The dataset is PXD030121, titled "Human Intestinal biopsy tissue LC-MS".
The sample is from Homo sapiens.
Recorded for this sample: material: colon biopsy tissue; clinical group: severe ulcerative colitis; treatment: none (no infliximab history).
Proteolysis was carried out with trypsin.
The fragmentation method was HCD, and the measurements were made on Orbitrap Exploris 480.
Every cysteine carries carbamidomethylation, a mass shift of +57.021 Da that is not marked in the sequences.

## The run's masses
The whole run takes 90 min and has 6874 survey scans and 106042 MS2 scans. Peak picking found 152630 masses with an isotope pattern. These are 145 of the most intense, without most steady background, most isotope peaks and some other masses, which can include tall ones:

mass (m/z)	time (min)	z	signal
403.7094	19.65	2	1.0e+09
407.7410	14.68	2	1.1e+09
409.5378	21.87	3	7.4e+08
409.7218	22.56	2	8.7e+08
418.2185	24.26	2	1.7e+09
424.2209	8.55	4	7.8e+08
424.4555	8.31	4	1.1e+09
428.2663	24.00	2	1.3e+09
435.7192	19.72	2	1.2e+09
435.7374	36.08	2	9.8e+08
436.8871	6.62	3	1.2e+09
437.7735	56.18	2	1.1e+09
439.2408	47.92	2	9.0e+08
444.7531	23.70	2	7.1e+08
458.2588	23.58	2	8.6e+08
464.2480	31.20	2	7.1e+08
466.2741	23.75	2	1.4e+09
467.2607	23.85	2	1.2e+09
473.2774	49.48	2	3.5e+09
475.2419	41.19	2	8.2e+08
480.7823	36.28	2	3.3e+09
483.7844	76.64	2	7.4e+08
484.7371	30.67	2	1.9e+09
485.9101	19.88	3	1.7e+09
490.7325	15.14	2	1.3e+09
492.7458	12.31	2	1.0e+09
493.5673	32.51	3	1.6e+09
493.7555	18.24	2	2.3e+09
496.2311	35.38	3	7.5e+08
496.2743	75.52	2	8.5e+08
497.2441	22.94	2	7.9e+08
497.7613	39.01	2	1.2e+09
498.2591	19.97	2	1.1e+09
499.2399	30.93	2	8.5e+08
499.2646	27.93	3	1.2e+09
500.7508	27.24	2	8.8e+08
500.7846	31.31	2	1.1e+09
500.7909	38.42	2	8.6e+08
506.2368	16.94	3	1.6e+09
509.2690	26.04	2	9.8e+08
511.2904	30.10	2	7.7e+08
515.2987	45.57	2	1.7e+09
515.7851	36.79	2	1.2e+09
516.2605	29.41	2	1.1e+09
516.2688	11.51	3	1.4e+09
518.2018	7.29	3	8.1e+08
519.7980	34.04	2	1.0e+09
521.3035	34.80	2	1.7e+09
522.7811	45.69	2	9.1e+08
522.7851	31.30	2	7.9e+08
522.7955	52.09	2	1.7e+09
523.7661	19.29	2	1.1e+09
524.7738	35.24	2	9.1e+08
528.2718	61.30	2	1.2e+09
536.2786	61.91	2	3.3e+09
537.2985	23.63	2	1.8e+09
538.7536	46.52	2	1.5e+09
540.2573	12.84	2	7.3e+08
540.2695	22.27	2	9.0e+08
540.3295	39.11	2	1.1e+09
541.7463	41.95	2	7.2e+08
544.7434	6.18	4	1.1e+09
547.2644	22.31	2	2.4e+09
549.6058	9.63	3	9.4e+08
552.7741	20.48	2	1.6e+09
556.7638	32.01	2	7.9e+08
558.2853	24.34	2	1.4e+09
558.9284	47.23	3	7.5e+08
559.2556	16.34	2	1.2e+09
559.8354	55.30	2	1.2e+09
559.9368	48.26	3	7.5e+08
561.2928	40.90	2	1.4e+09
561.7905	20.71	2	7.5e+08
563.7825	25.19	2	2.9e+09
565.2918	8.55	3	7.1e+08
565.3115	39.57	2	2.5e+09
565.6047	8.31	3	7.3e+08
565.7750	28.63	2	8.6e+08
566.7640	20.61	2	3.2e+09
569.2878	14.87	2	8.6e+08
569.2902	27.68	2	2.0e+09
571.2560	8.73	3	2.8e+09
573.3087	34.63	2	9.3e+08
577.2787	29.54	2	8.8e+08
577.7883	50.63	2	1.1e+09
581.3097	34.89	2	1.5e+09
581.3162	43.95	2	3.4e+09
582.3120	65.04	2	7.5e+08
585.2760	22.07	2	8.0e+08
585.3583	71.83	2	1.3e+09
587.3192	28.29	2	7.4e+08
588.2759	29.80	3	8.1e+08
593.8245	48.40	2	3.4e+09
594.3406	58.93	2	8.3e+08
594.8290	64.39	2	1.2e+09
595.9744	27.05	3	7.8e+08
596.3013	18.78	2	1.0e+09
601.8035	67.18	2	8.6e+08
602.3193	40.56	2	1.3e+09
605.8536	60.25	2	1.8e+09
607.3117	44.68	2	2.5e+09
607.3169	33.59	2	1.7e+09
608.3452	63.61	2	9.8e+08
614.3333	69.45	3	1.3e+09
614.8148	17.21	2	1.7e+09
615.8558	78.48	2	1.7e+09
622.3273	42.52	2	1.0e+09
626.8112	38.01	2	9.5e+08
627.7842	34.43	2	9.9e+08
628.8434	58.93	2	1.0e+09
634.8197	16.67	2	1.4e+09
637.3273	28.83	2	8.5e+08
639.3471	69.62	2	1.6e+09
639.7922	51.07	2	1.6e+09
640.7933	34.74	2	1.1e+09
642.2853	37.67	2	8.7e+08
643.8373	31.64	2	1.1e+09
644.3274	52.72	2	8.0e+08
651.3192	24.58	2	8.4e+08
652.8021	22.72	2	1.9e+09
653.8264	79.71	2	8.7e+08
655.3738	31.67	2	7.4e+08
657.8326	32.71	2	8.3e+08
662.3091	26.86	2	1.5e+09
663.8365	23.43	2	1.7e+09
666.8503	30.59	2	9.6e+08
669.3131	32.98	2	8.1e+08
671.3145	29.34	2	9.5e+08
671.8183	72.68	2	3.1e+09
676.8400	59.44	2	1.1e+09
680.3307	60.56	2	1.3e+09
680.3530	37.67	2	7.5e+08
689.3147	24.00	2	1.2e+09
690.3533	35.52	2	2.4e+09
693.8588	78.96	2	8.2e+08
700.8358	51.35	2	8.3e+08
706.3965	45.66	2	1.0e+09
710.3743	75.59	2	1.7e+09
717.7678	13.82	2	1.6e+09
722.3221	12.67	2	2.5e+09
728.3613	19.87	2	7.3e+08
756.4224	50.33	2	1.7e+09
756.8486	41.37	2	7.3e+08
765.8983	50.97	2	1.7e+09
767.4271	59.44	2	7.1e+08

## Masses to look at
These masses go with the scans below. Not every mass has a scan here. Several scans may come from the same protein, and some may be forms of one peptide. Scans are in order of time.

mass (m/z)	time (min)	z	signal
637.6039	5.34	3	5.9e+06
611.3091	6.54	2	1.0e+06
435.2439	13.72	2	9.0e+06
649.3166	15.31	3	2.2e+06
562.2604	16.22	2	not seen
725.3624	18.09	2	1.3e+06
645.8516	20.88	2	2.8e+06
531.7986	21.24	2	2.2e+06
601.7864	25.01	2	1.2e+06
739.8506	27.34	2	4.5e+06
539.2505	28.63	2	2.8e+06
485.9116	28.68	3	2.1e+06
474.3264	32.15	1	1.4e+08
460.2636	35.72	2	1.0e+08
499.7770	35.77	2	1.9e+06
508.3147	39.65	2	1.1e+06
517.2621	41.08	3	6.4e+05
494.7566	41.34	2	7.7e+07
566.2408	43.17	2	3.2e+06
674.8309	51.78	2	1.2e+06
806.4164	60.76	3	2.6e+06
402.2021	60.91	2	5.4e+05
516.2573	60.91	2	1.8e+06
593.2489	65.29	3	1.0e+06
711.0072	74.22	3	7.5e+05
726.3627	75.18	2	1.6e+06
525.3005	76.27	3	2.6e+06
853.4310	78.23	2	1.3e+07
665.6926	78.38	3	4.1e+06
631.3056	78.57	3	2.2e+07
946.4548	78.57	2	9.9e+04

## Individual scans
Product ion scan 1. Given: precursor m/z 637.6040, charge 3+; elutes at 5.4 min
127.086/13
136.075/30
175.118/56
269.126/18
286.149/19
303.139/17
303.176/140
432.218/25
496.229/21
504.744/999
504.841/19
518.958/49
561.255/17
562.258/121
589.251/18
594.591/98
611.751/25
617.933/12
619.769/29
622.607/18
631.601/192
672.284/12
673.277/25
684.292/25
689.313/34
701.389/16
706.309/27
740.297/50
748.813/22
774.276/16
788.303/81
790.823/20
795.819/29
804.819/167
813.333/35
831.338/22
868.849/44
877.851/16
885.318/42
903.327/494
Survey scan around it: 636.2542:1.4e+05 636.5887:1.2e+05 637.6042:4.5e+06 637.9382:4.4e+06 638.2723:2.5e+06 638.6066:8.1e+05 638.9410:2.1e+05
Peptide call: EREEEDDYRQEEQR (99%)
From: Cell surface A33 antigen (GPA33, Q99795)
Interpreted peaks:
127.086/13 n/a
136.075/30 immonium Y
175.118/56 y1
269.126/18 b2-17
286.149/19 b2
303.139/17 n/a
303.176/140 y2
432.218/25 y3
496.229/21 y7-17^2
504.744/999 y7^2
504.841/19 n/a
518.958/49 n/a
561.255/17 y4
562.258/121 y8^2
589.251/18 n/a
594.591/98 y13^3
611.751/25 b9^2
617.933/12 n/a
619.769/29 y9^2
622.607/18 n/a
631.601/192 prec-18^3
672.284/12 n/a
673.277/25 b5
684.292/25 y10^2
689.313/34 y5
701.389/16 n/a
706.309/27 n/a
740.297/50 b11^2
748.813/22 y11^2
774.276/16 n/a
788.303/81 b6
790.823/20 n/a
795.819/29 b12-18^2
804.819/167 b12^2
813.333/35 y12^2
831.338/22 n/a
868.849/44 b13^2
877.851/16 n/a
885.318/42 b7-18
903.327/494 b7

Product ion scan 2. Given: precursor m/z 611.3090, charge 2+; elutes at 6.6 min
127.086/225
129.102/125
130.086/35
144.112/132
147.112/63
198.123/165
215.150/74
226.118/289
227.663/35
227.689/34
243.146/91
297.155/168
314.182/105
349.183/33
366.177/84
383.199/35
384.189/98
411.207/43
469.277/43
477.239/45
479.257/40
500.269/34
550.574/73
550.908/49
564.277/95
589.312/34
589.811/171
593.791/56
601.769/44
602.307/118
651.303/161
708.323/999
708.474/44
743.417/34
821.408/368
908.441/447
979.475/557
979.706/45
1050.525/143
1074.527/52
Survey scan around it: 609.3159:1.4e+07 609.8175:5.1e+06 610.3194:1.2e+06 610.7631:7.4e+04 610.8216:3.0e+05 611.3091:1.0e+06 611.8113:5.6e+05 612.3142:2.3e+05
Peptide call: K[Carbamyl]AASLGSSQSSR (85%)
From: Isoform 5 of Calpastatin (CAST, P20810-5)
Interpreted peaks:
127.086/225 n/a
129.102/125 n/a
130.086/35 n/a
144.112/132 a1
147.112/63 n/a
198.123/165 n/a
215.150/74 a2
226.118/289 b2-17
227.663/35 n/a
227.689/34 n/a
243.146/91 b2
297.155/168 b3-17
314.182/105 b3
349.183/33 y3
366.177/84 n/a
383.199/35 b4-18
384.189/98 b4-17
411.207/43 y8^2
469.277/43 n/a
477.239/45 y4
479.257/40 n/a
500.269/34 n/a
550.574/73 n/a
550.908/49 n/a
564.277/95 y5
589.312/34 n/a
589.811/171 n/a
593.791/56 n/a
601.769/44 n/a
602.307/118 prec-18^2
651.303/161 y6
708.323/999 y7
708.474/44 n/a
743.417/34 n/a
821.408/368 y8
908.441/447 y9
979.475/557 y10
979.706/45 n/a
1050.525/143 y11
1074.527/52 n/a

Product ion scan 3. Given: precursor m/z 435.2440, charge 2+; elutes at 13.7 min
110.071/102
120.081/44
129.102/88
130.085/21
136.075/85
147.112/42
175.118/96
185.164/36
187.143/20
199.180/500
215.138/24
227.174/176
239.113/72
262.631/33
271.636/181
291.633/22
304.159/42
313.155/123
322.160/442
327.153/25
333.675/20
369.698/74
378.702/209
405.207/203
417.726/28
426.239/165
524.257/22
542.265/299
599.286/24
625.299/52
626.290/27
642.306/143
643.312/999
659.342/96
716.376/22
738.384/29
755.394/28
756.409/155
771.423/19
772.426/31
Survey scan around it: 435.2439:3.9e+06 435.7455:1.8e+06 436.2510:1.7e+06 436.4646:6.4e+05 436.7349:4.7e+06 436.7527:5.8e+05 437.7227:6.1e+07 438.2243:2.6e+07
Peptide call: LLTHTER (99%)
From: Cell surface A33 antigen (GPA33, Q99795)
Interpreted peaks:
110.071/102 immonium H
120.081/44 n/a
129.102/88 n/a
130.085/21 n/a
136.075/85 n/a
147.112/42 n/a
175.118/96 y1
185.164/36 n/a
187.143/20 internal LT-28
199.180/500 a2
215.138/24 internal LT
227.174/176 b2
239.113/72 internal TH
262.631/33 y4-18^2
271.636/181 y4^2
291.633/22 n/a
304.159/42 y2
313.155/123 y5-18^2
322.160/442 y5^2
327.153/25 n/a
333.675/20 n/a
369.698/74 y6-18^2
378.702/209 y6^2
405.207/203 y3
417.726/28 n/a
426.239/165 prec-18^2
524.257/22 y4-18
542.265/299 y4
599.286/24 n/a
625.299/52 y5-18
626.290/27 y5-17
642.306/143 n/a
643.312/999 y5
659.342/96 n/a
716.376/22 n/a
738.384/29 y6-18
755.394/28 n/a
756.409/155 n/a
771.423/19 n/a
772.426/31 n/a

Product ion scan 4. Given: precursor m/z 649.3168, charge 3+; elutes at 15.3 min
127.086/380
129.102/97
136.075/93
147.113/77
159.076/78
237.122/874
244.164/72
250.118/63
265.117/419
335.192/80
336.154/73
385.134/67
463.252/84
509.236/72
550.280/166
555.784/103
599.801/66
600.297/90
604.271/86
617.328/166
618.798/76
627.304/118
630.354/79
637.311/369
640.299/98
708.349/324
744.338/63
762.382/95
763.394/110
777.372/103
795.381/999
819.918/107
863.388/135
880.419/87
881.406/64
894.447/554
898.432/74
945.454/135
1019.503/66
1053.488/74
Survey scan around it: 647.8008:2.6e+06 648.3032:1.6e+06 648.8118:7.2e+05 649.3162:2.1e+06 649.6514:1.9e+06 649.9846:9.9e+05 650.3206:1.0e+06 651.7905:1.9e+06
Peptide call: TYAGGTASATK[Carbamyl]VSASSGATSK (90%)
From: Isoform 5 of Calpastatin (CAST, P20810-5)
Interpreted peaks:
127.086/380 n/a
129.102/97 y1-18
136.075/93 immonium Y
147.113/77 y1
159.076/78 internal GT
237.122/874 a2
244.164/72 n/a
250.118/63 n/a
265.117/419 b2
335.192/80 y3
336.154/73 b3
385.134/67 n/a
463.252/84 y5
509.236/72 n/a
550.280/166 y6
555.784/103 n/a
599.801/66 n/a
600.297/90 n/a
604.271/86 b7-18
617.328/166 n/a
618.798/76 n/a
627.304/118 n/a
630.354/79 n/a
637.311/369 y7
640.299/98 n/a
708.349/324 y8
744.338/63 n/a
762.382/95 n/a
763.394/110 n/a
777.372/103 y9-18
795.381/999 y9
819.918/107 n/a
863.388/135 b10-18
880.419/87 n/a
881.406/64 n/a
894.447/554 y10
898.432/74 n/a
945.454/135 n/a
1019.503/66 n/a
1053.488/74 n/a

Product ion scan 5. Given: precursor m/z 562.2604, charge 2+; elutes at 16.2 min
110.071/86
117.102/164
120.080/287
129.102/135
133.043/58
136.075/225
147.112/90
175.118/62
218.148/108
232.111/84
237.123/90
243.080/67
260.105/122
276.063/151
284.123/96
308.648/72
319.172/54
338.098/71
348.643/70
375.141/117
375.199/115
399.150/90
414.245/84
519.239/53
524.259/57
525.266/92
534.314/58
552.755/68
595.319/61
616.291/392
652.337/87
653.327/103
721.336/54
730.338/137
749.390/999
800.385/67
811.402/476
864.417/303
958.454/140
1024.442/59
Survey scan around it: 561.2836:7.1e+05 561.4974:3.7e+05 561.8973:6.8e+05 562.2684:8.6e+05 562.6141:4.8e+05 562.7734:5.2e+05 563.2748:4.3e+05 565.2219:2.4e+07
Peptide call: VCDPGYIGSR (99%)
From: Laminin subunit beta-1 (LAMB1, P07942)
Interpreted peaks:
110.071/86 n/a
117.102/164 n/a
120.080/287 n/a
129.102/135 n/a
133.043/58 immonium C(cam)
136.075/225 immonium Y
147.112/90 n/a
175.118/62 y1
218.148/108 n/a
232.111/84 a2
237.123/90 n/a
243.080/67 n/a
260.105/122 b2
276.063/151 n/a
284.123/96 n/a
308.648/72 n/a
319.172/54 y3
338.098/71 n/a
348.643/70 n/a
375.141/117 n/a
375.199/115 y7^2
399.150/90 n/a
414.245/84 y4-18
519.239/53 n/a
524.259/57 n/a
525.266/92 n/a
534.314/58 n/a
552.755/68 n/a
595.319/61 y5
616.291/392 n/a
652.337/87 y6
653.327/103 n/a
721.336/54 n/a
730.338/137 n/a
749.390/999 y7
800.385/67 n/a
811.402/476 n/a
864.417/303 y8
958.454/140 n/a
1024.442/59 y9

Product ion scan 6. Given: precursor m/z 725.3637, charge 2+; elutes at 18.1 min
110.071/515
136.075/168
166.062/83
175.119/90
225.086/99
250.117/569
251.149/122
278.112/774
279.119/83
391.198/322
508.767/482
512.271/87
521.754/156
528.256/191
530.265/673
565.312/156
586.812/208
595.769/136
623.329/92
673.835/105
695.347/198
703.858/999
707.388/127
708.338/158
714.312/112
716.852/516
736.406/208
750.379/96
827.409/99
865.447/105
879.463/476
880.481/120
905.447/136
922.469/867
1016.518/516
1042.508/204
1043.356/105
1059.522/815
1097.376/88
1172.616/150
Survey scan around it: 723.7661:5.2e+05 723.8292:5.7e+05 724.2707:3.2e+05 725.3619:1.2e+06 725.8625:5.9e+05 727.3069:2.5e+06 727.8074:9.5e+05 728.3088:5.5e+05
Peptide call: NYIHGELYK[Carbamyl]NR (85%)
From: Cell surface A33 antigen (GPA33, Q99795)
Interpreted peaks:
110.071/515 immonium H
136.075/168 immonium Y
166.062/83 n/a
175.119/90 y1
225.086/99 n/a
250.117/569 a2
251.149/122 internal IH
278.112/774 b2
279.119/83 n/a
391.198/322 b3
508.767/482 n/a
512.271/87 n/a
521.754/156 y8-17^2
528.256/191 b4
530.265/673 y8^2
565.312/156 n/a
586.812/208 y9^2
595.769/136 n/a
623.329/92 y4
673.835/105 n/a
695.347/198 n/a
703.858/999 n/a
707.388/127 n/a
708.338/158 n/a
714.312/112 b6
716.852/516 prec-17^2
736.406/208 y5
750.379/96 n/a
827.409/99 b7
865.447/105 y6
879.463/476 n/a
880.481/120 n/a
905.447/136 y7-17
922.469/867 y7
1016.518/516 n/a
1042.508/204 y8-17
1043.356/105 n/a
1059.522/815 y8
1097.376/88 n/a
1172.616/150 y9

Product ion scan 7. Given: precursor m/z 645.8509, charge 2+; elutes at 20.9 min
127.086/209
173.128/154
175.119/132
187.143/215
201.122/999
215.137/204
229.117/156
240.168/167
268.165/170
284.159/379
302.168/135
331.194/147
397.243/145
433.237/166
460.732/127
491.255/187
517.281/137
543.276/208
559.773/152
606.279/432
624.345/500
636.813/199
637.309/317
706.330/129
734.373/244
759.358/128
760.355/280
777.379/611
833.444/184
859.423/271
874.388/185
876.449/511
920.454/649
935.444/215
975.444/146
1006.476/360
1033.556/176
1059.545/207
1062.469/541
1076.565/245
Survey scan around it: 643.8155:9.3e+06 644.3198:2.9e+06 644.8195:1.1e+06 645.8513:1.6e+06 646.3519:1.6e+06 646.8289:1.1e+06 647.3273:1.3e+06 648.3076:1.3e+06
Peptide call: ITSIVK[Carbamyl]DSSAAR (90%)
From: Syntenin-1 (SDCBP, O00560)
Interpreted peaks:
127.086/209 n/a
173.128/154 n/a
175.119/132 y1
187.143/215 a2
201.122/999 n/a
215.137/204 b2
229.117/156 n/a
240.168/167 n/a
268.165/170 n/a
284.159/379 b3-18
302.168/135 b3
331.194/147 n/a
397.243/145 b4-18
433.237/166 n/a
460.732/127 n/a
491.255/187 y5
517.281/137 n/a
543.276/208 n/a
559.773/152 n/a
606.279/432 y6
624.345/500 n/a
636.813/199 n/a
637.309/317 n/a
706.330/129 n/a
734.373/244 n/a
759.358/128 n/a
760.355/280 y7-17
777.379/611 y7
833.444/184 n/a
859.423/271 y8-17
874.388/185 n/a
876.449/511 y8
920.454/649 n/a
935.444/215 n/a
975.444/146 n/a
1006.476/360 n/a
1033.556/176 n/a
1059.545/207 y10-17
1062.469/541 n/a
1076.565/245 y10

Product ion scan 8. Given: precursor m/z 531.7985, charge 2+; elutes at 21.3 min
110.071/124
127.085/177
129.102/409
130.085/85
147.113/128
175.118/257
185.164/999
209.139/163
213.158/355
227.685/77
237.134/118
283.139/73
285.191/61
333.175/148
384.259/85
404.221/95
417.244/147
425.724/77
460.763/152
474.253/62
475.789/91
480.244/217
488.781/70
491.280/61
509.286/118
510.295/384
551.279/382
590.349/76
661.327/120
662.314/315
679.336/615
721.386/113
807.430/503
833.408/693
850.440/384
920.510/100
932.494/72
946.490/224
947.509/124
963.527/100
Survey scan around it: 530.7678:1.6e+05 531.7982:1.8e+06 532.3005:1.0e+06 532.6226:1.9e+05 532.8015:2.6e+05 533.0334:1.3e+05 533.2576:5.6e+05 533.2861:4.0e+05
Peptide call: VLK[Carbamyl]QAFGEK (90%)
From: Syntenin-1 (SDCBP, O00560)
Interpreted peaks:
110.071/124 n/a
127.085/177 n/a
129.102/409 y1-18
130.085/85 y1-17
147.113/128 y1
175.118/257 n/a
185.164/999 a2
209.139/163 n/a
213.158/355 b2
227.685/77 n/a
237.134/118 n/a
283.139/73 n/a
285.191/61 internal LK[Carbamyl]
333.175/148 y3
384.259/85 b3
404.221/95 n/a
417.244/147 n/a
425.724/77 y7^2
460.763/152 n/a
474.253/62 n/a
475.789/91 n/a
480.244/217 y4
488.781/70 n/a
491.280/61 n/a
509.286/118 n/a
510.295/384 n/a
551.279/382 y5
590.349/76 n/a
661.327/120 y6-18
662.314/315 y6-17
679.336/615 y6
721.386/113 n/a
807.430/503 n/a
833.408/693 y7-17
850.440/384 y7
920.510/100 n/a
932.494/72 n/a
946.490/224 y8-17
947.509/124 n/a
963.527/100 y8

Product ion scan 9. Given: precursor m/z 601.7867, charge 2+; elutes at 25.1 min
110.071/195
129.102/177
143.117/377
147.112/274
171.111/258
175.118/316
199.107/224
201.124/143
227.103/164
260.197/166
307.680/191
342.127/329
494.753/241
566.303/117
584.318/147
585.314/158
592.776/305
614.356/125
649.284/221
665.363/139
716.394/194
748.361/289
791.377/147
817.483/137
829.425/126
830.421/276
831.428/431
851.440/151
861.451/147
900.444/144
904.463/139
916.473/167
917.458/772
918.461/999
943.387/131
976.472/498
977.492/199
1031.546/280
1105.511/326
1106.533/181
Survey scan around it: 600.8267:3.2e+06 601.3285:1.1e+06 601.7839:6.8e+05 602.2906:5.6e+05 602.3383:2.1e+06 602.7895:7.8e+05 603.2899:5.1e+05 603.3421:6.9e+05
Peptide call: PEDIVNCDLK (99%)
From: Alpha-parvin (PARVA, Q9NVD7)
Interpreted peaks:
110.071/195 n/a
129.102/177 y1-18
143.117/377 n/a
147.112/274 y1
171.111/258 n/a
175.118/316 n/a
199.107/224 a2
201.124/143 n/a
227.103/164 b2
260.197/166 y2
307.680/191 n/a
342.127/329 b3
494.753/241 n/a
566.303/117 n/a
584.318/147 n/a
585.314/158 n/a
592.776/305 prec-18^2
614.356/125 n/a
649.284/221 n/a
665.363/139 n/a
716.394/194 n/a
748.361/289 y6
791.377/147 n/a
817.483/137 n/a
829.425/126 n/a
830.421/276 n/a
831.428/431 n/a
851.440/151 n/a
861.451/147 y7
900.444/144 n/a
904.463/139 n/a
916.473/167 n/a
917.458/772 n/a
918.461/999 n/a
943.387/131 b8
976.472/498 y8
977.492/199 n/a
1031.546/280 n/a
1105.511/326 y9
1106.533/181 n/a

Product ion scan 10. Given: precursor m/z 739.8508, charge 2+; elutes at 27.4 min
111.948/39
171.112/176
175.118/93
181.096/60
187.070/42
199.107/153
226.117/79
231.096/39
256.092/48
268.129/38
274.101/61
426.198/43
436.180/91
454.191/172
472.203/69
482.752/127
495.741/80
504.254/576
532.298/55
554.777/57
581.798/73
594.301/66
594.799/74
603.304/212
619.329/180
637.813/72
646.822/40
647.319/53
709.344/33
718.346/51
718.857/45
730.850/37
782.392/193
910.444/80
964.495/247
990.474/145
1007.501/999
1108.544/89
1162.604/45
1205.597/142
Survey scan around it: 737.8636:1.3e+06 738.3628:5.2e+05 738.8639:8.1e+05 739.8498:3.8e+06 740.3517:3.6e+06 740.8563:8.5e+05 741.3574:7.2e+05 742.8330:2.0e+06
Peptide call: EGSPTPQYSWK[Carbamyl]R (90%)
From: Cell surface A33 antigen (GPA33, Q99795)
Interpreted peaks:
111.948/39 n/a
171.112/176 internal PT-28
175.118/93 y1
181.096/60 internal PT-18
187.070/42 b2
199.107/153 internal PT
226.117/79 internal PQ
231.096/39 n/a
256.092/48 b3-18
268.129/38 n/a
274.101/61 b3
426.198/43 n/a
436.180/91 n/a
454.191/172 b5-18
472.203/69 b5
482.752/127 n/a
495.741/80 y7-17^2
504.254/576 y7^2
532.298/55 y3
554.777/57 y8^2
581.798/73 n/a
594.301/66 y9-18^2
594.799/74 y9-18^2 M+1
603.304/212 y9^2
619.329/180 y4
637.813/72 y10-18^2
646.822/40 y10^2
647.319/53 y10^2 M+1
709.344/33 n/a
718.346/51 n/a
718.857/45 n/a
730.850/37 prec-18^2
782.392/193 y5
910.444/80 y6
964.495/247 n/a
990.474/145 y7-17
1007.501/999 y7
1108.544/89 y8
1162.604/45 n/a
1205.597/142 y9

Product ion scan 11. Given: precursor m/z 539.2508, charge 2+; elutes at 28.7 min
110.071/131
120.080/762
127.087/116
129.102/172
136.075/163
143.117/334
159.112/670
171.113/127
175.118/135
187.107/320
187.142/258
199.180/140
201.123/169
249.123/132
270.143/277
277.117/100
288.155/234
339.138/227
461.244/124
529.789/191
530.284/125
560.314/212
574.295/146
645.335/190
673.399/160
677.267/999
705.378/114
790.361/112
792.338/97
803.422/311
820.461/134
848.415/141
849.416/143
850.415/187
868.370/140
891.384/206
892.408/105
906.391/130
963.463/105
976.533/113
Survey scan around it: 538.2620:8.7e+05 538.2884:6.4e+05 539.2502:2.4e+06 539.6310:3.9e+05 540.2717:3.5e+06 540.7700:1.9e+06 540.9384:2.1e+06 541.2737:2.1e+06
Peptide call: SVTLPCTYH (35%)
From: Cell surface A33 antigen (GPA33, Q99795), if the peptide is right
Interpreted peaks:
110.071/131 immonium H
120.080/762 n/a
127.087/116 n/a
129.102/172 n/a
136.075/163 immonium Y
143.117/334 n/a
159.112/670 a2
171.113/127 n/a
175.118/135 n/a
187.107/320 b2
187.142/258 n/a
199.180/140 n/a
201.123/169 n/a
249.123/132 n/a
270.143/277 b3-18
277.117/100 n/a
288.155/234 b3
339.138/227 y5^2
461.244/124 n/a
529.789/191 n/a
530.284/125 n/a
560.314/212 n/a
574.295/146 n/a
645.335/190 n/a
673.399/160 n/a
677.267/999 y5
705.378/114 n/a
790.361/112 y6
792.338/97 n/a
803.422/311 n/a
820.461/134 n/a
848.415/141 n/a
849.416/143 n/a
850.415/187 n/a
868.370/140 n/a
891.384/206 n/a
892.408/105 n/a
906.391/130 n/a
963.463/105 n/a
976.533/113 n/a

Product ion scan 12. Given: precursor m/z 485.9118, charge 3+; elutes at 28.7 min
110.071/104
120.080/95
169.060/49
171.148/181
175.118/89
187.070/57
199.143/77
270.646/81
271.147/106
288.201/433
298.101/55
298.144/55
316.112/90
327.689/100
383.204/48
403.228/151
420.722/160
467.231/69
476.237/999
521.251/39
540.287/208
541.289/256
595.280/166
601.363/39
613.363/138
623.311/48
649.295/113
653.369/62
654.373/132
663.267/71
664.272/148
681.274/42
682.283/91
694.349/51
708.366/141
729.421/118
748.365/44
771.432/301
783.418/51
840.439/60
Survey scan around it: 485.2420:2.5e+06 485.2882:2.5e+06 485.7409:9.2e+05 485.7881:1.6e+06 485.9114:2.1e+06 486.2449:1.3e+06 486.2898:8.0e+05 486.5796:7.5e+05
Peptide call: PRPEDIVNCDLK (55%)
From: Alpha-parvin (PARVA, Q9NVD7), if the peptide is right
Interpreted peaks:
110.071/104 n/a
120.080/95 n/a
169.060/49 n/a
171.148/181 n/a
175.118/89 n/a
187.070/57 n/a
199.143/77 n/a
270.646/81 n/a
271.147/106 n/a
288.201/433 n/a
298.101/55 n/a
298.144/55 b5^2
316.112/90 n/a
327.689/100 n/a
383.204/48 n/a
403.228/151 n/a
420.722/160 n/a
467.231/69 n/a
476.237/999 n/a
521.251/39 n/a
540.287/208 n/a
541.289/256 n/a
595.280/166 b5
601.363/39 n/a
613.363/138 n/a
623.311/48 n/a
649.295/113 y5
653.369/62 n/a
654.373/132 n/a
663.267/71 n/a
664.272/148 n/a
681.274/42 n/a
682.283/91 n/a
694.349/51 n/a
708.366/141 b6
729.421/118 n/a
748.365/44 y6
771.432/301 n/a
783.418/51 n/a
840.439/60 n/a

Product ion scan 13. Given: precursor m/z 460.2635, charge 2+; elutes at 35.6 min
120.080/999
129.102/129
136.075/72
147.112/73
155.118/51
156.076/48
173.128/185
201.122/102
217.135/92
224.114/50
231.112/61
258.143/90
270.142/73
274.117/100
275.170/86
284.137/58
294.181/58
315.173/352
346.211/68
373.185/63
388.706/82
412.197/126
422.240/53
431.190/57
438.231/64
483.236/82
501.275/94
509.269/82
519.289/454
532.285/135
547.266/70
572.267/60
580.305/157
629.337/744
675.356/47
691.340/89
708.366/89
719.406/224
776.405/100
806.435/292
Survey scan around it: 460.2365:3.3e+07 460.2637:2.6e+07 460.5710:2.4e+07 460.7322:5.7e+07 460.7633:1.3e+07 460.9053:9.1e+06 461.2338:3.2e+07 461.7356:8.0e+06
Peptide call: LSSLPFQK (99%)
From: Nuclear transport factor 2 (NUTF2, P61970)
Interpreted peaks:
120.080/999 immonium F
129.102/129 y1-18
136.075/72 n/a
147.112/73 y1
155.118/51 n/a
156.076/48 n/a
173.128/185 a2
201.122/102 b2
217.135/92 n/a
224.114/50 n/a
231.112/61 n/a
258.143/90 y2-17
270.142/73 b3-18
274.117/100 n/a
275.170/86 y2
284.137/58 n/a
294.181/58 n/a
315.173/352 n/a
346.211/68 n/a
373.185/63 internal PFQ
388.706/82 n/a
412.197/126 n/a
422.240/53 y3
431.190/57 n/a
438.231/64 n/a
483.236/82 n/a
501.275/94 n/a
509.269/82 n/a
519.289/454 y4
532.285/135 n/a
547.266/70 n/a
572.267/60 n/a
580.305/157 n/a
629.337/744 n/a
675.356/47 n/a
691.340/89 n/a
708.366/89 n/a
719.406/224 y6
776.405/100 n/a
806.435/292 y7

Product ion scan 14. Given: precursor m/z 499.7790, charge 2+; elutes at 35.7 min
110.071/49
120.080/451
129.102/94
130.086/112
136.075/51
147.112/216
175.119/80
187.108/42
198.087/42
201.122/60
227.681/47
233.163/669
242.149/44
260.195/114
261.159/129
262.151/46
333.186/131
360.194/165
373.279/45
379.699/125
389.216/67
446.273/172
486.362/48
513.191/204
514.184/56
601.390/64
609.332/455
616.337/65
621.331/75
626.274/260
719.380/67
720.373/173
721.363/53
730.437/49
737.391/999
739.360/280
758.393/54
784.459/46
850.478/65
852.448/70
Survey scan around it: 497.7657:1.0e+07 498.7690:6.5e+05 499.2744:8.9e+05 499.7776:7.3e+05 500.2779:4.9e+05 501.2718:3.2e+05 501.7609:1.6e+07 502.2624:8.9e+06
Peptide call: QS[Dehydrated]AEDILLK (80%)
From: Laminin subunit beta-1 (LAMB1, P07942), if the peptide is right
Interpreted peaks:
110.071/49 n/a
120.080/451 n/a
129.102/94 y1-18
130.086/112 y1-17
136.075/51 n/a
147.112/216 y1
175.119/80 n/a
187.108/42 n/a
198.087/42 b2
201.122/60 n/a
227.681/47 n/a
233.163/669 n/a
242.149/44 n/a
260.195/114 y2
261.159/129 n/a
262.151/46 n/a
333.186/131 n/a
360.194/165 n/a
373.279/45 y3
379.699/125 n/a
389.216/67 n/a
446.273/172 n/a
486.362/48 y4
513.191/204 b5
514.184/56 n/a
601.390/64 y5
609.332/455 n/a
616.337/65 n/a
621.331/75 n/a
626.274/260 b6
719.380/67 n/a
720.373/173 n/a
721.363/53 n/a
730.437/49 y6
737.391/999 n/a
739.360/280 b7
758.393/54 n/a
784.459/46 n/a
850.478/65 n/a
852.448/70 b8
Probably co-isolated: FIQYLASR [z=2] - y1 175.119, b2 261.159, y2 262.151, y3 333.186, b3 389.216, y4 446.273, y5 609.332, y6 737.391, y7 850.478

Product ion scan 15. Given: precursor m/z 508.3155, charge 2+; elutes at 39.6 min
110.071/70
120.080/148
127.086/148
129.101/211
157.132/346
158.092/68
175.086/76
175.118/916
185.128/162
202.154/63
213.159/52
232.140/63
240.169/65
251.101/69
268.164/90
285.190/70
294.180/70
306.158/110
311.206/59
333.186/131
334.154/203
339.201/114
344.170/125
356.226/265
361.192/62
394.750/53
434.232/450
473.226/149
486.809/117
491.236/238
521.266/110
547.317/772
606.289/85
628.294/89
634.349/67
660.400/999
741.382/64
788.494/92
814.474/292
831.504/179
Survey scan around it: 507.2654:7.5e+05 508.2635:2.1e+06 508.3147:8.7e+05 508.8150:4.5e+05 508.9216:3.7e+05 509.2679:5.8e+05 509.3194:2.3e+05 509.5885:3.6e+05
Peptide call: ALK[Carbamyl]LLTTGR (85%)
From: Vacuolar protein sorting-associated protein VTA1 homolog (VTA1, Q9NP79)
Interpreted peaks:
110.071/70 n/a
120.080/148 n/a
127.086/148 n/a
129.101/211 n/a
157.132/346 a2
158.092/68 y1-17
175.086/76 n/a
175.118/916 y1
185.128/162 b2
202.154/63 n/a
213.159/52 n/a
232.140/63 y2
240.169/65 n/a
251.101/69 n/a
268.164/90 n/a
285.190/70 internal LK[Carbamyl]
294.180/70 n/a
306.158/110 n/a
311.206/59 n/a
333.186/131 y3
334.154/203 n/a
339.201/114 b3-17
344.170/125 n/a
356.226/265 b3
361.192/62 n/a
394.750/53 n/a
434.232/450 y4
473.226/149 n/a
486.809/117 n/a
491.236/238 n/a
521.266/110 n/a
547.317/772 y5
606.289/85 n/a
628.294/89 n/a
634.349/67 n/a
660.400/999 y6
741.382/64 n/a
788.494/92 n/a
814.474/292 y7-17
831.504/179 y7

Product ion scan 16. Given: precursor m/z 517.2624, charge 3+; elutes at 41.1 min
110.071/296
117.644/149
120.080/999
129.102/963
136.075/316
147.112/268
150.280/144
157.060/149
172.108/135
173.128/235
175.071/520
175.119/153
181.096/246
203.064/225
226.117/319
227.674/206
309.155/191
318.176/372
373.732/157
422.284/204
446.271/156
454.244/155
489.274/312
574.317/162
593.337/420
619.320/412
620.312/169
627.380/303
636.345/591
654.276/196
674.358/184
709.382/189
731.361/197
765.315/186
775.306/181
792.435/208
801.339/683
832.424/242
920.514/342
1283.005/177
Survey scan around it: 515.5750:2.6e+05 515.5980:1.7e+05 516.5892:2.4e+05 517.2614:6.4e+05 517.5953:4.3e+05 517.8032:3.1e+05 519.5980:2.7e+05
Peptide call: DSTGHVGFIFK[Carbamyl]NGK (90%)
From: Syntenin-1 (SDCBP, O00560)
Interpreted peaks:
110.071/296 immonium H
117.644/149 n/a
120.080/999 immonium F
129.102/963 y1-18
136.075/316 n/a
147.112/268 y1
150.280/144 n/a
157.060/149 n/a
172.108/135 n/a
173.128/235 n/a
175.071/520 a2
175.119/153 n/a
181.096/246 n/a
203.064/225 b2
226.117/319 n/a
227.674/206 n/a
309.155/191 n/a
318.176/372 y3
373.732/157 n/a
422.284/204 n/a
446.271/156 n/a
454.244/155 n/a
489.274/312 y4
574.317/162 n/a
593.337/420 n/a
619.320/412 y5-17
620.312/169 n/a
627.380/303 n/a
636.345/591 y5
654.276/196 b7
674.358/184 y12^2
709.382/189 n/a
731.361/197 n/a
765.315/186 n/a
775.306/181 n/a
792.435/208 n/a
801.339/683 b8
832.424/242 n/a
920.514/342 n/a
1283.005/177 n/a

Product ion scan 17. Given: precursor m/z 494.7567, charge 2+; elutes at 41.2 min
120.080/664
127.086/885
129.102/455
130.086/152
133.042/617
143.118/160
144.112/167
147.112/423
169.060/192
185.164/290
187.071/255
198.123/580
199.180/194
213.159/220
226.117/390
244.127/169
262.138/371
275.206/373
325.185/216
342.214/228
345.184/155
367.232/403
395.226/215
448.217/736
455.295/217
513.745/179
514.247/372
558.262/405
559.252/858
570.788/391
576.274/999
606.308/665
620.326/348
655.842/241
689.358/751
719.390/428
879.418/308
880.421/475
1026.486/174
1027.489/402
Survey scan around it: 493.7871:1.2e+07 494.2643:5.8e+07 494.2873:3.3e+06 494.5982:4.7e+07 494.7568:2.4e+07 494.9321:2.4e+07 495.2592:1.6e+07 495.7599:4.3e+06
Peptide call: EGLIQWDK (99%)
From: Cell surface A33 antigen (GPA33, Q99795)
Interpreted peaks:
120.080/664 n/a
127.086/885 n/a
129.102/455 y1-18
130.086/152 y1-17
133.042/617 n/a
143.118/160 n/a
144.112/167 n/a
147.112/423 y1
169.060/192 b2-18
185.164/290 n/a
187.071/255 b2
198.123/580 n/a
199.180/194 n/a
213.159/220 n/a
226.117/390 n/a
244.127/169 y2-18
262.138/371 y2
275.206/373 n/a
325.185/216 n/a
342.214/228 n/a
345.184/155 y5^2
367.232/403 n/a
395.226/215 b4-18
448.217/736 y3
455.295/217 n/a
513.745/179 n/a
514.247/372 n/a
558.262/405 y4-18
559.252/858 y4-17
570.788/391 n/a
576.274/999 y4
606.308/665 n/a
620.326/348 n/a
655.842/241 n/a
689.358/751 y5
719.390/428 n/a
879.418/308 n/a
880.421/475 n/a
1026.486/174 n/a
1027.489/402 n/a

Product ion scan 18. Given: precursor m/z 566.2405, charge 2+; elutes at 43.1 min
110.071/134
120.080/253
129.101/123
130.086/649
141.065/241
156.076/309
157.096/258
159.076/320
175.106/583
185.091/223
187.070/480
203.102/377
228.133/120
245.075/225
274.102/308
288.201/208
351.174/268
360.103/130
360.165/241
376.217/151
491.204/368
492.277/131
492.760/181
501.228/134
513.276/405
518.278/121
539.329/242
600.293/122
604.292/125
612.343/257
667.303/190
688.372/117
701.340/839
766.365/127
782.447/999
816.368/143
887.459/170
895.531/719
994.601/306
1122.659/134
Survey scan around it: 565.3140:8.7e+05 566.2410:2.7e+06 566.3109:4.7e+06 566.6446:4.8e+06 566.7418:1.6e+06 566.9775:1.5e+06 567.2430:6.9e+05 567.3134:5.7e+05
Peptide call: ADEDPIMGFH (99%)
From: Nuclear transport factor 2 (NUTF2, P61970)
Interpreted peaks:
110.071/134 immonium H
120.080/253 immonium F
129.101/123 n/a
130.086/649 n/a
141.065/241 n/a
156.076/309 y1
157.096/258 n/a
159.076/320 a2
175.106/583 n/a
185.091/223 n/a
187.070/480 b2
203.102/377 n/a
228.133/120 n/a
245.075/225 n/a
274.102/308 n/a
288.201/208 n/a
351.174/268 y6^2
360.103/130 internal DED
360.165/241 y3
376.217/151 n/a
491.204/368 y4
492.277/131 n/a
492.760/181 n/a
501.228/134 n/a
513.276/405 n/a
518.278/121 n/a
539.329/242 n/a
600.293/122 n/a
604.292/125 y5
612.343/257 n/a
667.303/190 n/a
688.372/117 n/a
701.340/839 y6
766.365/127 n/a
782.447/999 n/a
816.368/143 y7
887.459/170 n/a
895.531/719 n/a
994.601/306 n/a
1122.659/134 n/a

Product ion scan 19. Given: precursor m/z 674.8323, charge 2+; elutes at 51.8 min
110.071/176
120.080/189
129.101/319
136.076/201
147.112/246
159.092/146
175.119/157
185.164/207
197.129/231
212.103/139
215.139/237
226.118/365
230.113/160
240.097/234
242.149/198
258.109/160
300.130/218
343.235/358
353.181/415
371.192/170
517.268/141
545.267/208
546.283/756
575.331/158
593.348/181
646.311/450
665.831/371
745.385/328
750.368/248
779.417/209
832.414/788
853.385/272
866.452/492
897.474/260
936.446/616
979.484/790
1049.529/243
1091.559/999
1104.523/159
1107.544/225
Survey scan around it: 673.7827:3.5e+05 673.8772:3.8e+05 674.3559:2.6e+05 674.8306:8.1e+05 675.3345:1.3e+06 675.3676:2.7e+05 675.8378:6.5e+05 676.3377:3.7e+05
Peptide call: QEPQSGFWTLR (99%)
From: E3 ubiquitin-protein ligase TRIM38 (TRIM38, O00635)
Interpreted peaks:
110.071/176 n/a
120.080/189 immonium F
129.101/319 n/a
136.076/201 n/a
147.112/246 n/a
159.092/146 immonium W
175.119/157 y1
185.164/207 n/a
197.129/231 n/a
212.103/139 n/a
215.139/237 n/a
226.118/365 n/a
230.113/160 a2
240.097/234 b2-18
242.149/198 n/a
258.109/160 b2
300.130/218 n/a
343.235/358 n/a
353.181/415 n/a
371.192/170 n/a
517.268/141 n/a
545.267/208 n/a
546.283/756 y9^2
575.331/158 y4
593.348/181 n/a
646.311/450 n/a
665.831/371 prec-18^2
745.385/328 n/a
750.368/248 n/a
779.417/209 y6
832.414/788 n/a
853.385/272 n/a
866.452/492 y7
897.474/260 n/a
936.446/616 n/a
979.484/790 n/a
1049.529/243 n/a
1091.559/999 y9
1104.523/159 n/a
1107.544/225 n/a

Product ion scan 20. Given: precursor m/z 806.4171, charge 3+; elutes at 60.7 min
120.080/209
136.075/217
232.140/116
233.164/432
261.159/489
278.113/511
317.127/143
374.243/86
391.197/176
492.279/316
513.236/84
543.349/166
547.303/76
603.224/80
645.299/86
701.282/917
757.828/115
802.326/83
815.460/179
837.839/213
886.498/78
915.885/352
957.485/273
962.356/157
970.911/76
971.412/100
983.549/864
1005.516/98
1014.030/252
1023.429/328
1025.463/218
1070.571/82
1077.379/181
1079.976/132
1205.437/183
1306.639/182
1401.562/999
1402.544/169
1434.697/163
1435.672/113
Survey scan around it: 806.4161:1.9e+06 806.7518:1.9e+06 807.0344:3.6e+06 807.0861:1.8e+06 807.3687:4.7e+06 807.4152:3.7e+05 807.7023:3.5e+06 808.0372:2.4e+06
Peptide call: YNILNQEQPLAQPASGQPVSLK + a sodium ion in place of a proton (+21.982 Da) (site open) (40%)
From: Cell surface A33 antigen (GPA33, Q99795), if the peptide is right
Interpreted peaks:
120.080/209 n/a
136.075/217 immonium Y
232.140/116 n/a
233.164/432 n/a
261.159/489 n/a
278.113/511 b2
317.127/143 n/a
374.243/86 n/a
391.197/176 b3
492.279/316 y10^2
513.236/84 n/a
543.349/166 y5
547.303/76 y11-18^2
603.224/80 n/a
645.299/86 n/a
701.282/917 n/a
757.828/115 n/a
802.326/83 n/a
815.460/179 y8
837.839/213 n/a
886.498/78 y9
915.885/352 n/a
957.485/273 y18^2
962.356/157 n/a
970.911/76 n/a
971.412/100 n/a
983.549/864 y10
1005.516/98 y19-17^2
1014.030/252 y19^2
1023.429/328 n/a
1025.463/218 b8
1070.571/82 y20^2
1077.379/181 n/a
1079.976/132 n/a
1205.437/183 n/a
1306.639/182 b11
1401.562/999 n/a
1402.544/169 n/a
1434.697/163 b12
1435.672/113 n/a

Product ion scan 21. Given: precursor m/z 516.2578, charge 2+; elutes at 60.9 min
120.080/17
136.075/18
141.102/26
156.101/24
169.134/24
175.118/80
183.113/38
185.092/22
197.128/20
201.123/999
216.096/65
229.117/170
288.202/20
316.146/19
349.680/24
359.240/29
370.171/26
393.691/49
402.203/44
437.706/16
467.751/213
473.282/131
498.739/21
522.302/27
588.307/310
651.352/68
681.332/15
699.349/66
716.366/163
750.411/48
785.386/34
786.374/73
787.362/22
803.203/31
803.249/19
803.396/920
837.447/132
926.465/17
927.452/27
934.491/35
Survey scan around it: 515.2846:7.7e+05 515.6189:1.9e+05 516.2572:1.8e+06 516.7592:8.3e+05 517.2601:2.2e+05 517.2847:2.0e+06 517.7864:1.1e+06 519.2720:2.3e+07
Peptide call: DISQDNALR (99%)
From: SH3 domain-binding glutamic acid-rich-like protein 3 (SH3BGRL3, Q9H299)
Interpreted peaks:
120.080/17 n/a
136.075/18 n/a
141.102/26 n/a
156.101/24 n/a
169.134/24 n/a
175.118/80 y1
183.113/38 n/a
185.092/22 n/a
197.128/20 n/a
201.123/999 a2
216.096/65 internal SQ
229.117/170 b2
288.202/20 y2
316.146/19 b3
349.680/24 y6-18^2
359.240/29 y3
370.171/26 n/a
393.691/49 y7-17^2
402.203/44 y7^2
437.706/16 n/a
467.751/213 n/a
473.282/131 y4
498.739/21 n/a
522.302/27 n/a
588.307/310 y5
651.352/68 n/a
681.332/15 n/a
699.349/66 n/a
716.366/163 y6
750.411/48 n/a
785.386/34 y7-18
786.374/73 y7-17
787.362/22 n/a
803.203/31 n/a
803.249/19 n/a
803.396/920 y7
837.447/132 n/a
926.465/17 n/a
927.452/27 n/a
934.491/35 n/a

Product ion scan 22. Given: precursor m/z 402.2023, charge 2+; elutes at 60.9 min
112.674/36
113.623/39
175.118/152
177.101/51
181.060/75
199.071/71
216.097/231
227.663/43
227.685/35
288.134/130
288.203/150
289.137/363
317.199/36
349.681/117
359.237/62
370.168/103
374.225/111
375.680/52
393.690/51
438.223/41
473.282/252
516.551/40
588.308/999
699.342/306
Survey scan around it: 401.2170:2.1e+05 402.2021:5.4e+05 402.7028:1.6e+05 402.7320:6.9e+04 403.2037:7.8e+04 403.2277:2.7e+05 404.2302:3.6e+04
Against scan 21, the neutral mass is about 228.11 Da lighter. The two peak together, so the shorter may have broken off the longer in the ion source. Recurring here: that scan's y1, y2, y3, y4 and y5.
Peptide call: SQDNALR (99%)
From: SH3 domain-binding glutamic acid-rich-like protein 3 (SH3BGRL3, Q9H299)
Interpreted peaks:
112.674/36 n/a
113.623/39 n/a
175.118/152 y1
177.101/51 n/a
181.060/75 n/a
199.071/71 b2-17
216.097/231 b2
227.663/43 n/a
227.685/35 n/a
288.134/130 n/a
288.203/150 y2
289.137/363 n/a
317.199/36 n/a
349.681/117 y6-18^2
359.237/62 y3
370.168/103 n/a
374.225/111 n/a
375.680/52 n/a
393.690/51 prec-17^2
438.223/41 n/a
473.282/252 y4
516.551/40 n/a
588.308/999 y5
699.342/306 y6-17

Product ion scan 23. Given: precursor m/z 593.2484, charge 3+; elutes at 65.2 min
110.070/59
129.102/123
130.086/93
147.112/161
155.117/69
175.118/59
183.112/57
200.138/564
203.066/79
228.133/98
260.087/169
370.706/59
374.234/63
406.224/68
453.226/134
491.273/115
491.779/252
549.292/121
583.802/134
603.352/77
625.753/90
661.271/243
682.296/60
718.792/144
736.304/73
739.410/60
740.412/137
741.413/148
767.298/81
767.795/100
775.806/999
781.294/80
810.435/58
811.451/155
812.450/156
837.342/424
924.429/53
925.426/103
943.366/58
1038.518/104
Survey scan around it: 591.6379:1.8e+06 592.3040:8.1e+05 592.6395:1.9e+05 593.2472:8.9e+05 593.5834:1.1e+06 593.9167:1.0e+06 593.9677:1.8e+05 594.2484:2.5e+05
Peptide call: no peptide assigned

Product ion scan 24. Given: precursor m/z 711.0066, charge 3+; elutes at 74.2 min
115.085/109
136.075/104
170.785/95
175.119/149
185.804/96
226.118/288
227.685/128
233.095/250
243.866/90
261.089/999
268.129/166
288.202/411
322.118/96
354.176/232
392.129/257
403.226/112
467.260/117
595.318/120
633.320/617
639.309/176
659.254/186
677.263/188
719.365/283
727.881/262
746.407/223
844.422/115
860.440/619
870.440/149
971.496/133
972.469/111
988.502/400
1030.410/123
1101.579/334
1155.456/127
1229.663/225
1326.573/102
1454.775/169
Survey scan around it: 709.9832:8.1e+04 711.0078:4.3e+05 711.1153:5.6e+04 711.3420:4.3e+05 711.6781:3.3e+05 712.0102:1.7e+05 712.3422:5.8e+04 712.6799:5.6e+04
Peptide call: MEMPSTPQQLQNLTEDIR (99%)
From: Laminin subunit beta-1 (LAMB1, P07942)
Interpreted peaks:
115.085/109 n/a
136.075/104 n/a
170.785/95 n/a
175.119/149 y1
185.804/96 n/a
226.118/288 internal PQ
227.685/128 n/a
233.095/250 a2
243.866/90 n/a
261.089/999 b2
268.129/166 n/a
288.202/411 y2
322.118/96 n/a
354.176/232 internal PQQ
392.129/257 b3
403.226/112 y3
467.260/117 internal PQQL
595.318/120 internal PQQLQ
633.320/617 y5
639.309/176 internal PSTPQQ
659.254/186 b6-18
677.263/188 b6
719.365/283 y12-17^2
727.881/262 y12^2
746.407/223 y6
844.422/115 n/a
860.440/619 y7
870.440/149 y15^2
971.496/133 y8-17
972.469/111 n/a
988.502/400 y8
1030.410/123 n/a
1101.579/334 y9
1155.456/127 n/a
1229.663/225 y10
1326.573/102 n/a
1454.775/169 y12

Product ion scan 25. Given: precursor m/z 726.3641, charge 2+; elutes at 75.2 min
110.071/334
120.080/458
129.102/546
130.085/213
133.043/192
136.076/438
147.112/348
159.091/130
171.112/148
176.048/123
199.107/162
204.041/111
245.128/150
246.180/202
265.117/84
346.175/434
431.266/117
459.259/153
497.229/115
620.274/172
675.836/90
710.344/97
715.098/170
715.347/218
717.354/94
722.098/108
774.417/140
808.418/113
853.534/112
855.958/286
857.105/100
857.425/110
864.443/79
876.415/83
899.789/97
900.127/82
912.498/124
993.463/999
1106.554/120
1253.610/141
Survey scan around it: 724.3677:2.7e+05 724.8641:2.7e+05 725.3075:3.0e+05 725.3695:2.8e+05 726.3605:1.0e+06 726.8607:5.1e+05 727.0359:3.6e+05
Peptide call: TPFLPADETFWK (99%)
From: C-C chemokine receptor-like 2 (CCRL2, O00421)
Interpreted peaks:
110.071/334 n/a
120.080/458 immonium F
129.102/546 y1-18
130.085/213 y1-17
133.043/192 n/a
136.076/438 n/a
147.112/348 y1
159.091/130 immonium W
171.112/148 a2
176.048/123 n/a
199.107/162 b2
204.041/111 n/a
245.128/150 internal PF
246.180/202 n/a
265.117/84 n/a
346.175/434 b3
431.266/117 a4
459.259/153 b4
497.229/115 y8^2
620.274/172 n/a
675.836/90 y11^2
710.344/97 y5
715.098/170 n/a
715.347/218 n/a
717.354/94 prec-18^2
722.098/108 n/a
774.417/140 n/a
808.418/113 n/a
853.534/112 n/a
855.958/286 n/a
857.105/100 n/a
857.425/110 n/a
864.443/79 n/a
876.415/83 n/a
899.789/97 n/a
900.127/82 n/a
912.498/124 n/a
993.463/999 y8
1106.554/120 y9
1253.610/141 y10

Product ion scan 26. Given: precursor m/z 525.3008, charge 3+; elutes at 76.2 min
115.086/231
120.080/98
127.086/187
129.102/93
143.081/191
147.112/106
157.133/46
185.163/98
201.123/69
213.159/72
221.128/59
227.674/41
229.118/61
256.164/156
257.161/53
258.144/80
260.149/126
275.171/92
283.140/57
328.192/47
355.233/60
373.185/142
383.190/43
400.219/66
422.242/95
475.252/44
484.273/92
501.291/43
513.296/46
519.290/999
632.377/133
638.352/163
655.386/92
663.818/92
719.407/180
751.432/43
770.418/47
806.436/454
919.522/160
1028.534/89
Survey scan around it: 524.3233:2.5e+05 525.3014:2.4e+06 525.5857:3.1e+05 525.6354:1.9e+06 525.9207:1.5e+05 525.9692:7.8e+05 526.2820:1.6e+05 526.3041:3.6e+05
Against scan 13, this peptide measures about 654.37 Da heavier. Shared peaks include scan 13's y1, y2, y3, y4, y6 and y7.
Peptide call: AAIVEK[Carbamyl]LSSLPFQK (90%)
From: Nuclear transport factor 2 (NUTF2, P61970)
Interpreted peaks:
115.086/231 a2
120.080/98 immonium F
127.086/187 n/a
129.102/93 y1-18
143.081/191 b2
147.112/106 y1
157.133/46 n/a
185.163/98 internal IV-28
201.123/69 internal LS
213.159/72 internal IV
221.128/59 n/a
227.674/41 n/a
229.118/61 internal VE
256.164/156 b3
257.161/53 y2-18
258.144/80 y2-17
260.149/126 y4^2
275.171/92 y2
283.140/57 n/a
328.192/47 b6^2
355.233/60 b4
373.185/142 internal PFQ
383.190/43 n/a
400.219/66 internal VEK[Carbamyl]
422.242/95 y3
475.252/44 n/a
484.273/92 b5
501.291/43 n/a
513.296/46 n/a
519.290/999 y4
632.377/133 y5
638.352/163 b6-17
655.386/92 n/a
663.818/92 n/a
719.407/180 y6
751.432/43 b7-17
770.418/47 n/a
806.436/454 y7
919.522/160 y8
1028.534/89 n/a

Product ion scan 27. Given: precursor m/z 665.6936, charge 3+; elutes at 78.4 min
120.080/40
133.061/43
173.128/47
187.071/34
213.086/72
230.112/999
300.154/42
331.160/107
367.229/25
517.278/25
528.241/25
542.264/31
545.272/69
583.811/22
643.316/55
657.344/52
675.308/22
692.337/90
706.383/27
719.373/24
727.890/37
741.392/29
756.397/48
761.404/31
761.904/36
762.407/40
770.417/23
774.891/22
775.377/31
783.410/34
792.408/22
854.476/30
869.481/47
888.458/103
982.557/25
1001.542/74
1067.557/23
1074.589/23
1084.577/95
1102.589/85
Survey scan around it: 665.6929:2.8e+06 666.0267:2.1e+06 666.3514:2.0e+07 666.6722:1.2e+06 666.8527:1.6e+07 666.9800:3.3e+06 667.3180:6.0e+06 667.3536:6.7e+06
Peptide call: EGLIQWDK[Carbamyl]LLLTHTER (25%)
From: Cell surface A33 antigen (GPA33, Q99795), if the peptide is right
Interpreted peaks:
120.080/40 n/a
133.061/43 n/a
173.128/47 n/a
187.071/34 b2
213.086/72 n/a
230.112/999 n/a
300.154/42 b3
331.160/107 n/a
367.229/25 n/a
517.278/25 n/a
528.241/25 n/a
542.264/31 y4
545.272/69 n/a
583.811/22 n/a
643.316/55 y5
657.344/52 n/a
675.308/22 n/a
692.337/90 n/a
706.383/27 n/a
719.373/24 y11-17^2
727.890/37 y11^2
741.392/29 n/a
756.397/48 y6
761.404/31 n/a
761.904/36 n/a
762.407/40 n/a
770.417/23 n/a
774.891/22 n/a
775.377/31 n/a
783.410/34 y12-17^2
792.408/22 n/a
854.476/30 n/a
869.481/47 y7
888.458/103 n/a
982.557/25 y8
1001.542/74 n/a
1067.557/23 n/a
1074.589/23 n/a
1084.577/95 n/a
1102.589/85 n/a

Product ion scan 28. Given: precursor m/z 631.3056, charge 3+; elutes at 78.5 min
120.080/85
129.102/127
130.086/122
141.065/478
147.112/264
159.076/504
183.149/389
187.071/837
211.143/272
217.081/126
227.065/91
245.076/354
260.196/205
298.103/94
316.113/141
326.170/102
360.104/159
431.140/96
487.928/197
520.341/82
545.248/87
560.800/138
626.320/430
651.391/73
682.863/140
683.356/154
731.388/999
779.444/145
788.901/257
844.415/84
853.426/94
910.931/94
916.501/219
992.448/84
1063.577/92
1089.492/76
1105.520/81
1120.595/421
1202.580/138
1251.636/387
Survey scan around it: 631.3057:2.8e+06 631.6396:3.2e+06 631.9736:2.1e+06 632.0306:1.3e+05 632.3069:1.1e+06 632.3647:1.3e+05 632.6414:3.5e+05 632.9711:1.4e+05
Relative to scan 18, the neutral mass is about 760.43 Da heavier. The peaks in common include that scan's b2. Shifted by that mass, divided by the ion's charge: scan 18's y1 to 916.501 (y7 here), y3 to 1120.595 (y9 here), y4 to 1251.636 (y10 here), y6^2 to 731.388 (y12^2 here).
Peptide call: ADEDPIMGFHQMFLLK (99%)
From: Nuclear transport factor 2 (NUTF2, P61970)
Interpreted peaks:
120.080/85 immonium F
129.102/127 y1-18
130.086/122 y1-17
141.065/478 n/a
147.112/264 y1
159.076/504 a2
183.149/389 internal PI-28
187.071/837 b2
211.143/272 internal PI
217.081/126 internal DE-28
227.065/91 internal DE-18
245.076/354 internal DE
260.196/205 y2
298.103/94 b3-18
316.113/141 b3
326.170/102 internal DPI
360.104/159 internal DED
431.140/96 b4
487.928/197 n/a
520.341/82 y4
545.248/87 n/a
560.800/138 y9^2
626.320/430 y10^2
651.391/73 y5
682.863/140 y11^2
683.356/154 n/a
731.388/999 y12^2
779.444/145 y6
788.901/257 y13^2
844.415/84 y14-18^2
853.426/94 y14^2
910.931/94 y15^2
916.501/219 y7
992.448/84 n/a
1063.577/92 y8
1089.492/76 n/a
1105.520/81 n/a
1120.595/421 y9
1202.580/138 n/a
1251.636/387 y10

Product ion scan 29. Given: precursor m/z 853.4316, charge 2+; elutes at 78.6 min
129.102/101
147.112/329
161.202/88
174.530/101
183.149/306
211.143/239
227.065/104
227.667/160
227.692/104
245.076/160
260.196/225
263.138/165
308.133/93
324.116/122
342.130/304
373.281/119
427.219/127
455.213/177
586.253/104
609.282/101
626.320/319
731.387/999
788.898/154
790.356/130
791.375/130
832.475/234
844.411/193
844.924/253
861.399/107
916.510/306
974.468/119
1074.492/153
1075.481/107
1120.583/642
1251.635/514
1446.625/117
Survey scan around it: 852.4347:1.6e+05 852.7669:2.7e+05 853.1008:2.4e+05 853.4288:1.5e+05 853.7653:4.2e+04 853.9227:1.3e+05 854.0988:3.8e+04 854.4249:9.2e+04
Relative to scan 28, the neutral mass is about 186.05 Da lighter. Recurring here: that scan's y1, y2, y7, y9, y10, y10^2, y12^2 and y13^2.
Peptide call: EDPIMGFHQMFLLK (90%)
From: Nuclear transport factor 2 (NUTF2, P61970)
Interpreted peaks:
129.102/101 y1-18
147.112/329 y1
161.202/88 n/a
174.530/101 n/a
183.149/306 internal PI-28
211.143/239 internal PI
227.065/104 b2-18
227.667/160 n/a
227.692/104 n/a
245.076/160 b2
260.196/225 y2
263.138/165 n/a
308.133/93 n/a
324.116/122 b3-18
342.130/304 b3
373.281/119 y3
427.219/127 a4
455.213/177 b4
586.253/104 b5
609.282/101 n/a
626.320/319 y10^2
731.387/999 y12^2
788.898/154 y13^2
790.356/130 n/a
791.375/130 n/a
832.475/234 n/a
844.411/193 prec-18^2
844.924/253 n/a
861.399/107 n/a
916.510/306 y7
974.468/119 n/a
1074.492/153 n/a
1075.481/107 n/a
1120.583/642 y9
1251.635/514 y10
1446.625/117 n/a

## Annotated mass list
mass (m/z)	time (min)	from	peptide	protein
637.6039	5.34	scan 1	EREEEDDYRQEEQR	GPA33
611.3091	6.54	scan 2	K[Carbamyl]AASLGSSQSSR	CAST
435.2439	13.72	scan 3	LLTHTER	GPA33
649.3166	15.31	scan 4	TYAGGTASATK[Carbamyl]VSASSGATSK	CAST
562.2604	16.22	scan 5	VCDPGYIGSR	LAMB1
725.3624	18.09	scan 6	NYIHGELYK[Carbamyl]NR	GPA33
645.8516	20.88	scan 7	ITSIVK[Carbamyl]DSSAAR	SDCBP
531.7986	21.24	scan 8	VLK[Carbamyl]QAFGEK	SDCBP
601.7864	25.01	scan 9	PEDIVNCDLK	PARVA
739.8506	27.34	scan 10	EGSPTPQYSWK[Carbamyl]R	GPA33
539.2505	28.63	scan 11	SVTLPCTYH (only a guess)	GPA33, if the peptide is right
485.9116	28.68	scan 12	PRPEDIVNCDLK (uncertain)	PARVA, if the peptide is right
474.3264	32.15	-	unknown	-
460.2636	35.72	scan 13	LSSLPFQK	NUTF2
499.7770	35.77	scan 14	QS[Dehydrated]AEDILLK (uncertain)	LAMB1, if the peptide is right
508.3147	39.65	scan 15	ALK[Carbamyl]LLTTGR	VTA1
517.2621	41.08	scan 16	DSTGHVGFIFK[Carbamyl]NGK	SDCBP
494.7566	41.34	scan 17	EGLIQWDK	GPA33
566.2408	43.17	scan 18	ADEDPIMGFH	NUTF2
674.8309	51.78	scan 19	QEPQSGFWTLR	TRIM38
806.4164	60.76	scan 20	YNILNQEQPLAQPASGQPVSLK and a sodium ion in place of a proton (+21.982 Da), position not fixed by the fragments (only a guess)	GPA33, if the peptide is right
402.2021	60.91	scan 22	SQDNALR	SH3BGRL3
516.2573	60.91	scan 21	DISQDNALR	SH3BGRL3
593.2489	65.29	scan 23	unknown	-
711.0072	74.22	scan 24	MEMPSTPQQLQNLTEDIR	LAMB1
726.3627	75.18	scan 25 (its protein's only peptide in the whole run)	TPFLPADETFWK	CCRL2 (rests on one peptide)
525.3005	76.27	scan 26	AAIVEK[Carbamyl]LSSLPFQK	NUTF2
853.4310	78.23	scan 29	EDPIMGFHQMFLLK	NUTF2
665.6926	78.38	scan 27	EGLIQWDK[Carbamyl]LLLTHTER (only a guess)	GPA33, if the peptide is right
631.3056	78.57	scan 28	ADEDPIMGFHQMFLLK	NUTF2
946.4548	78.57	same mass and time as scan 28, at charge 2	ADEDPIMGFHQMFLLK	NUTF2

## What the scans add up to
- Scans 1, 3, 6, 10 and 17: 5 peptides of Cell surface A33 antigen (GPA33, Q99795). These scans cover residues 53-60, 62-68, 78-88, 166-177 and 294-307 of its 319 residues. Scans 11, 20 and 27 may belong here too.
- Scans 2 and 4: 2 peptides of Isoform 5 of Calpastatin (CAST, P20810-5). These scans cover residues 48-80 of its 756 residues.
- Scans 5 and 24: 2 peptides of Laminin subunit beta-1 (LAMB1, P07942). These scans cover residues 945-954 and 1531-1548 of its 1786 residues. Scan 14 may belong here too.
- Scans 7, 8 and 16: 3 peptides of Syntenin-1 (SDCBP, O00560). These scans cover residues 177-185 and 204-229 of its 298 residues.
- Scans 13, 18, 26, 28 and 29: 5 peptides of Nuclear transport factor 2 (NUTF2, P61970). These scans cover residues 50-63 and 91-106 of its 127 residues.
- Scans 21 and 22: 2 peptides of SH3 domain-binding glutamic acid-rich-like protein 3 (SH3BGRL3, Q9H299). These scans cover residues 39-47 of its 93 residues.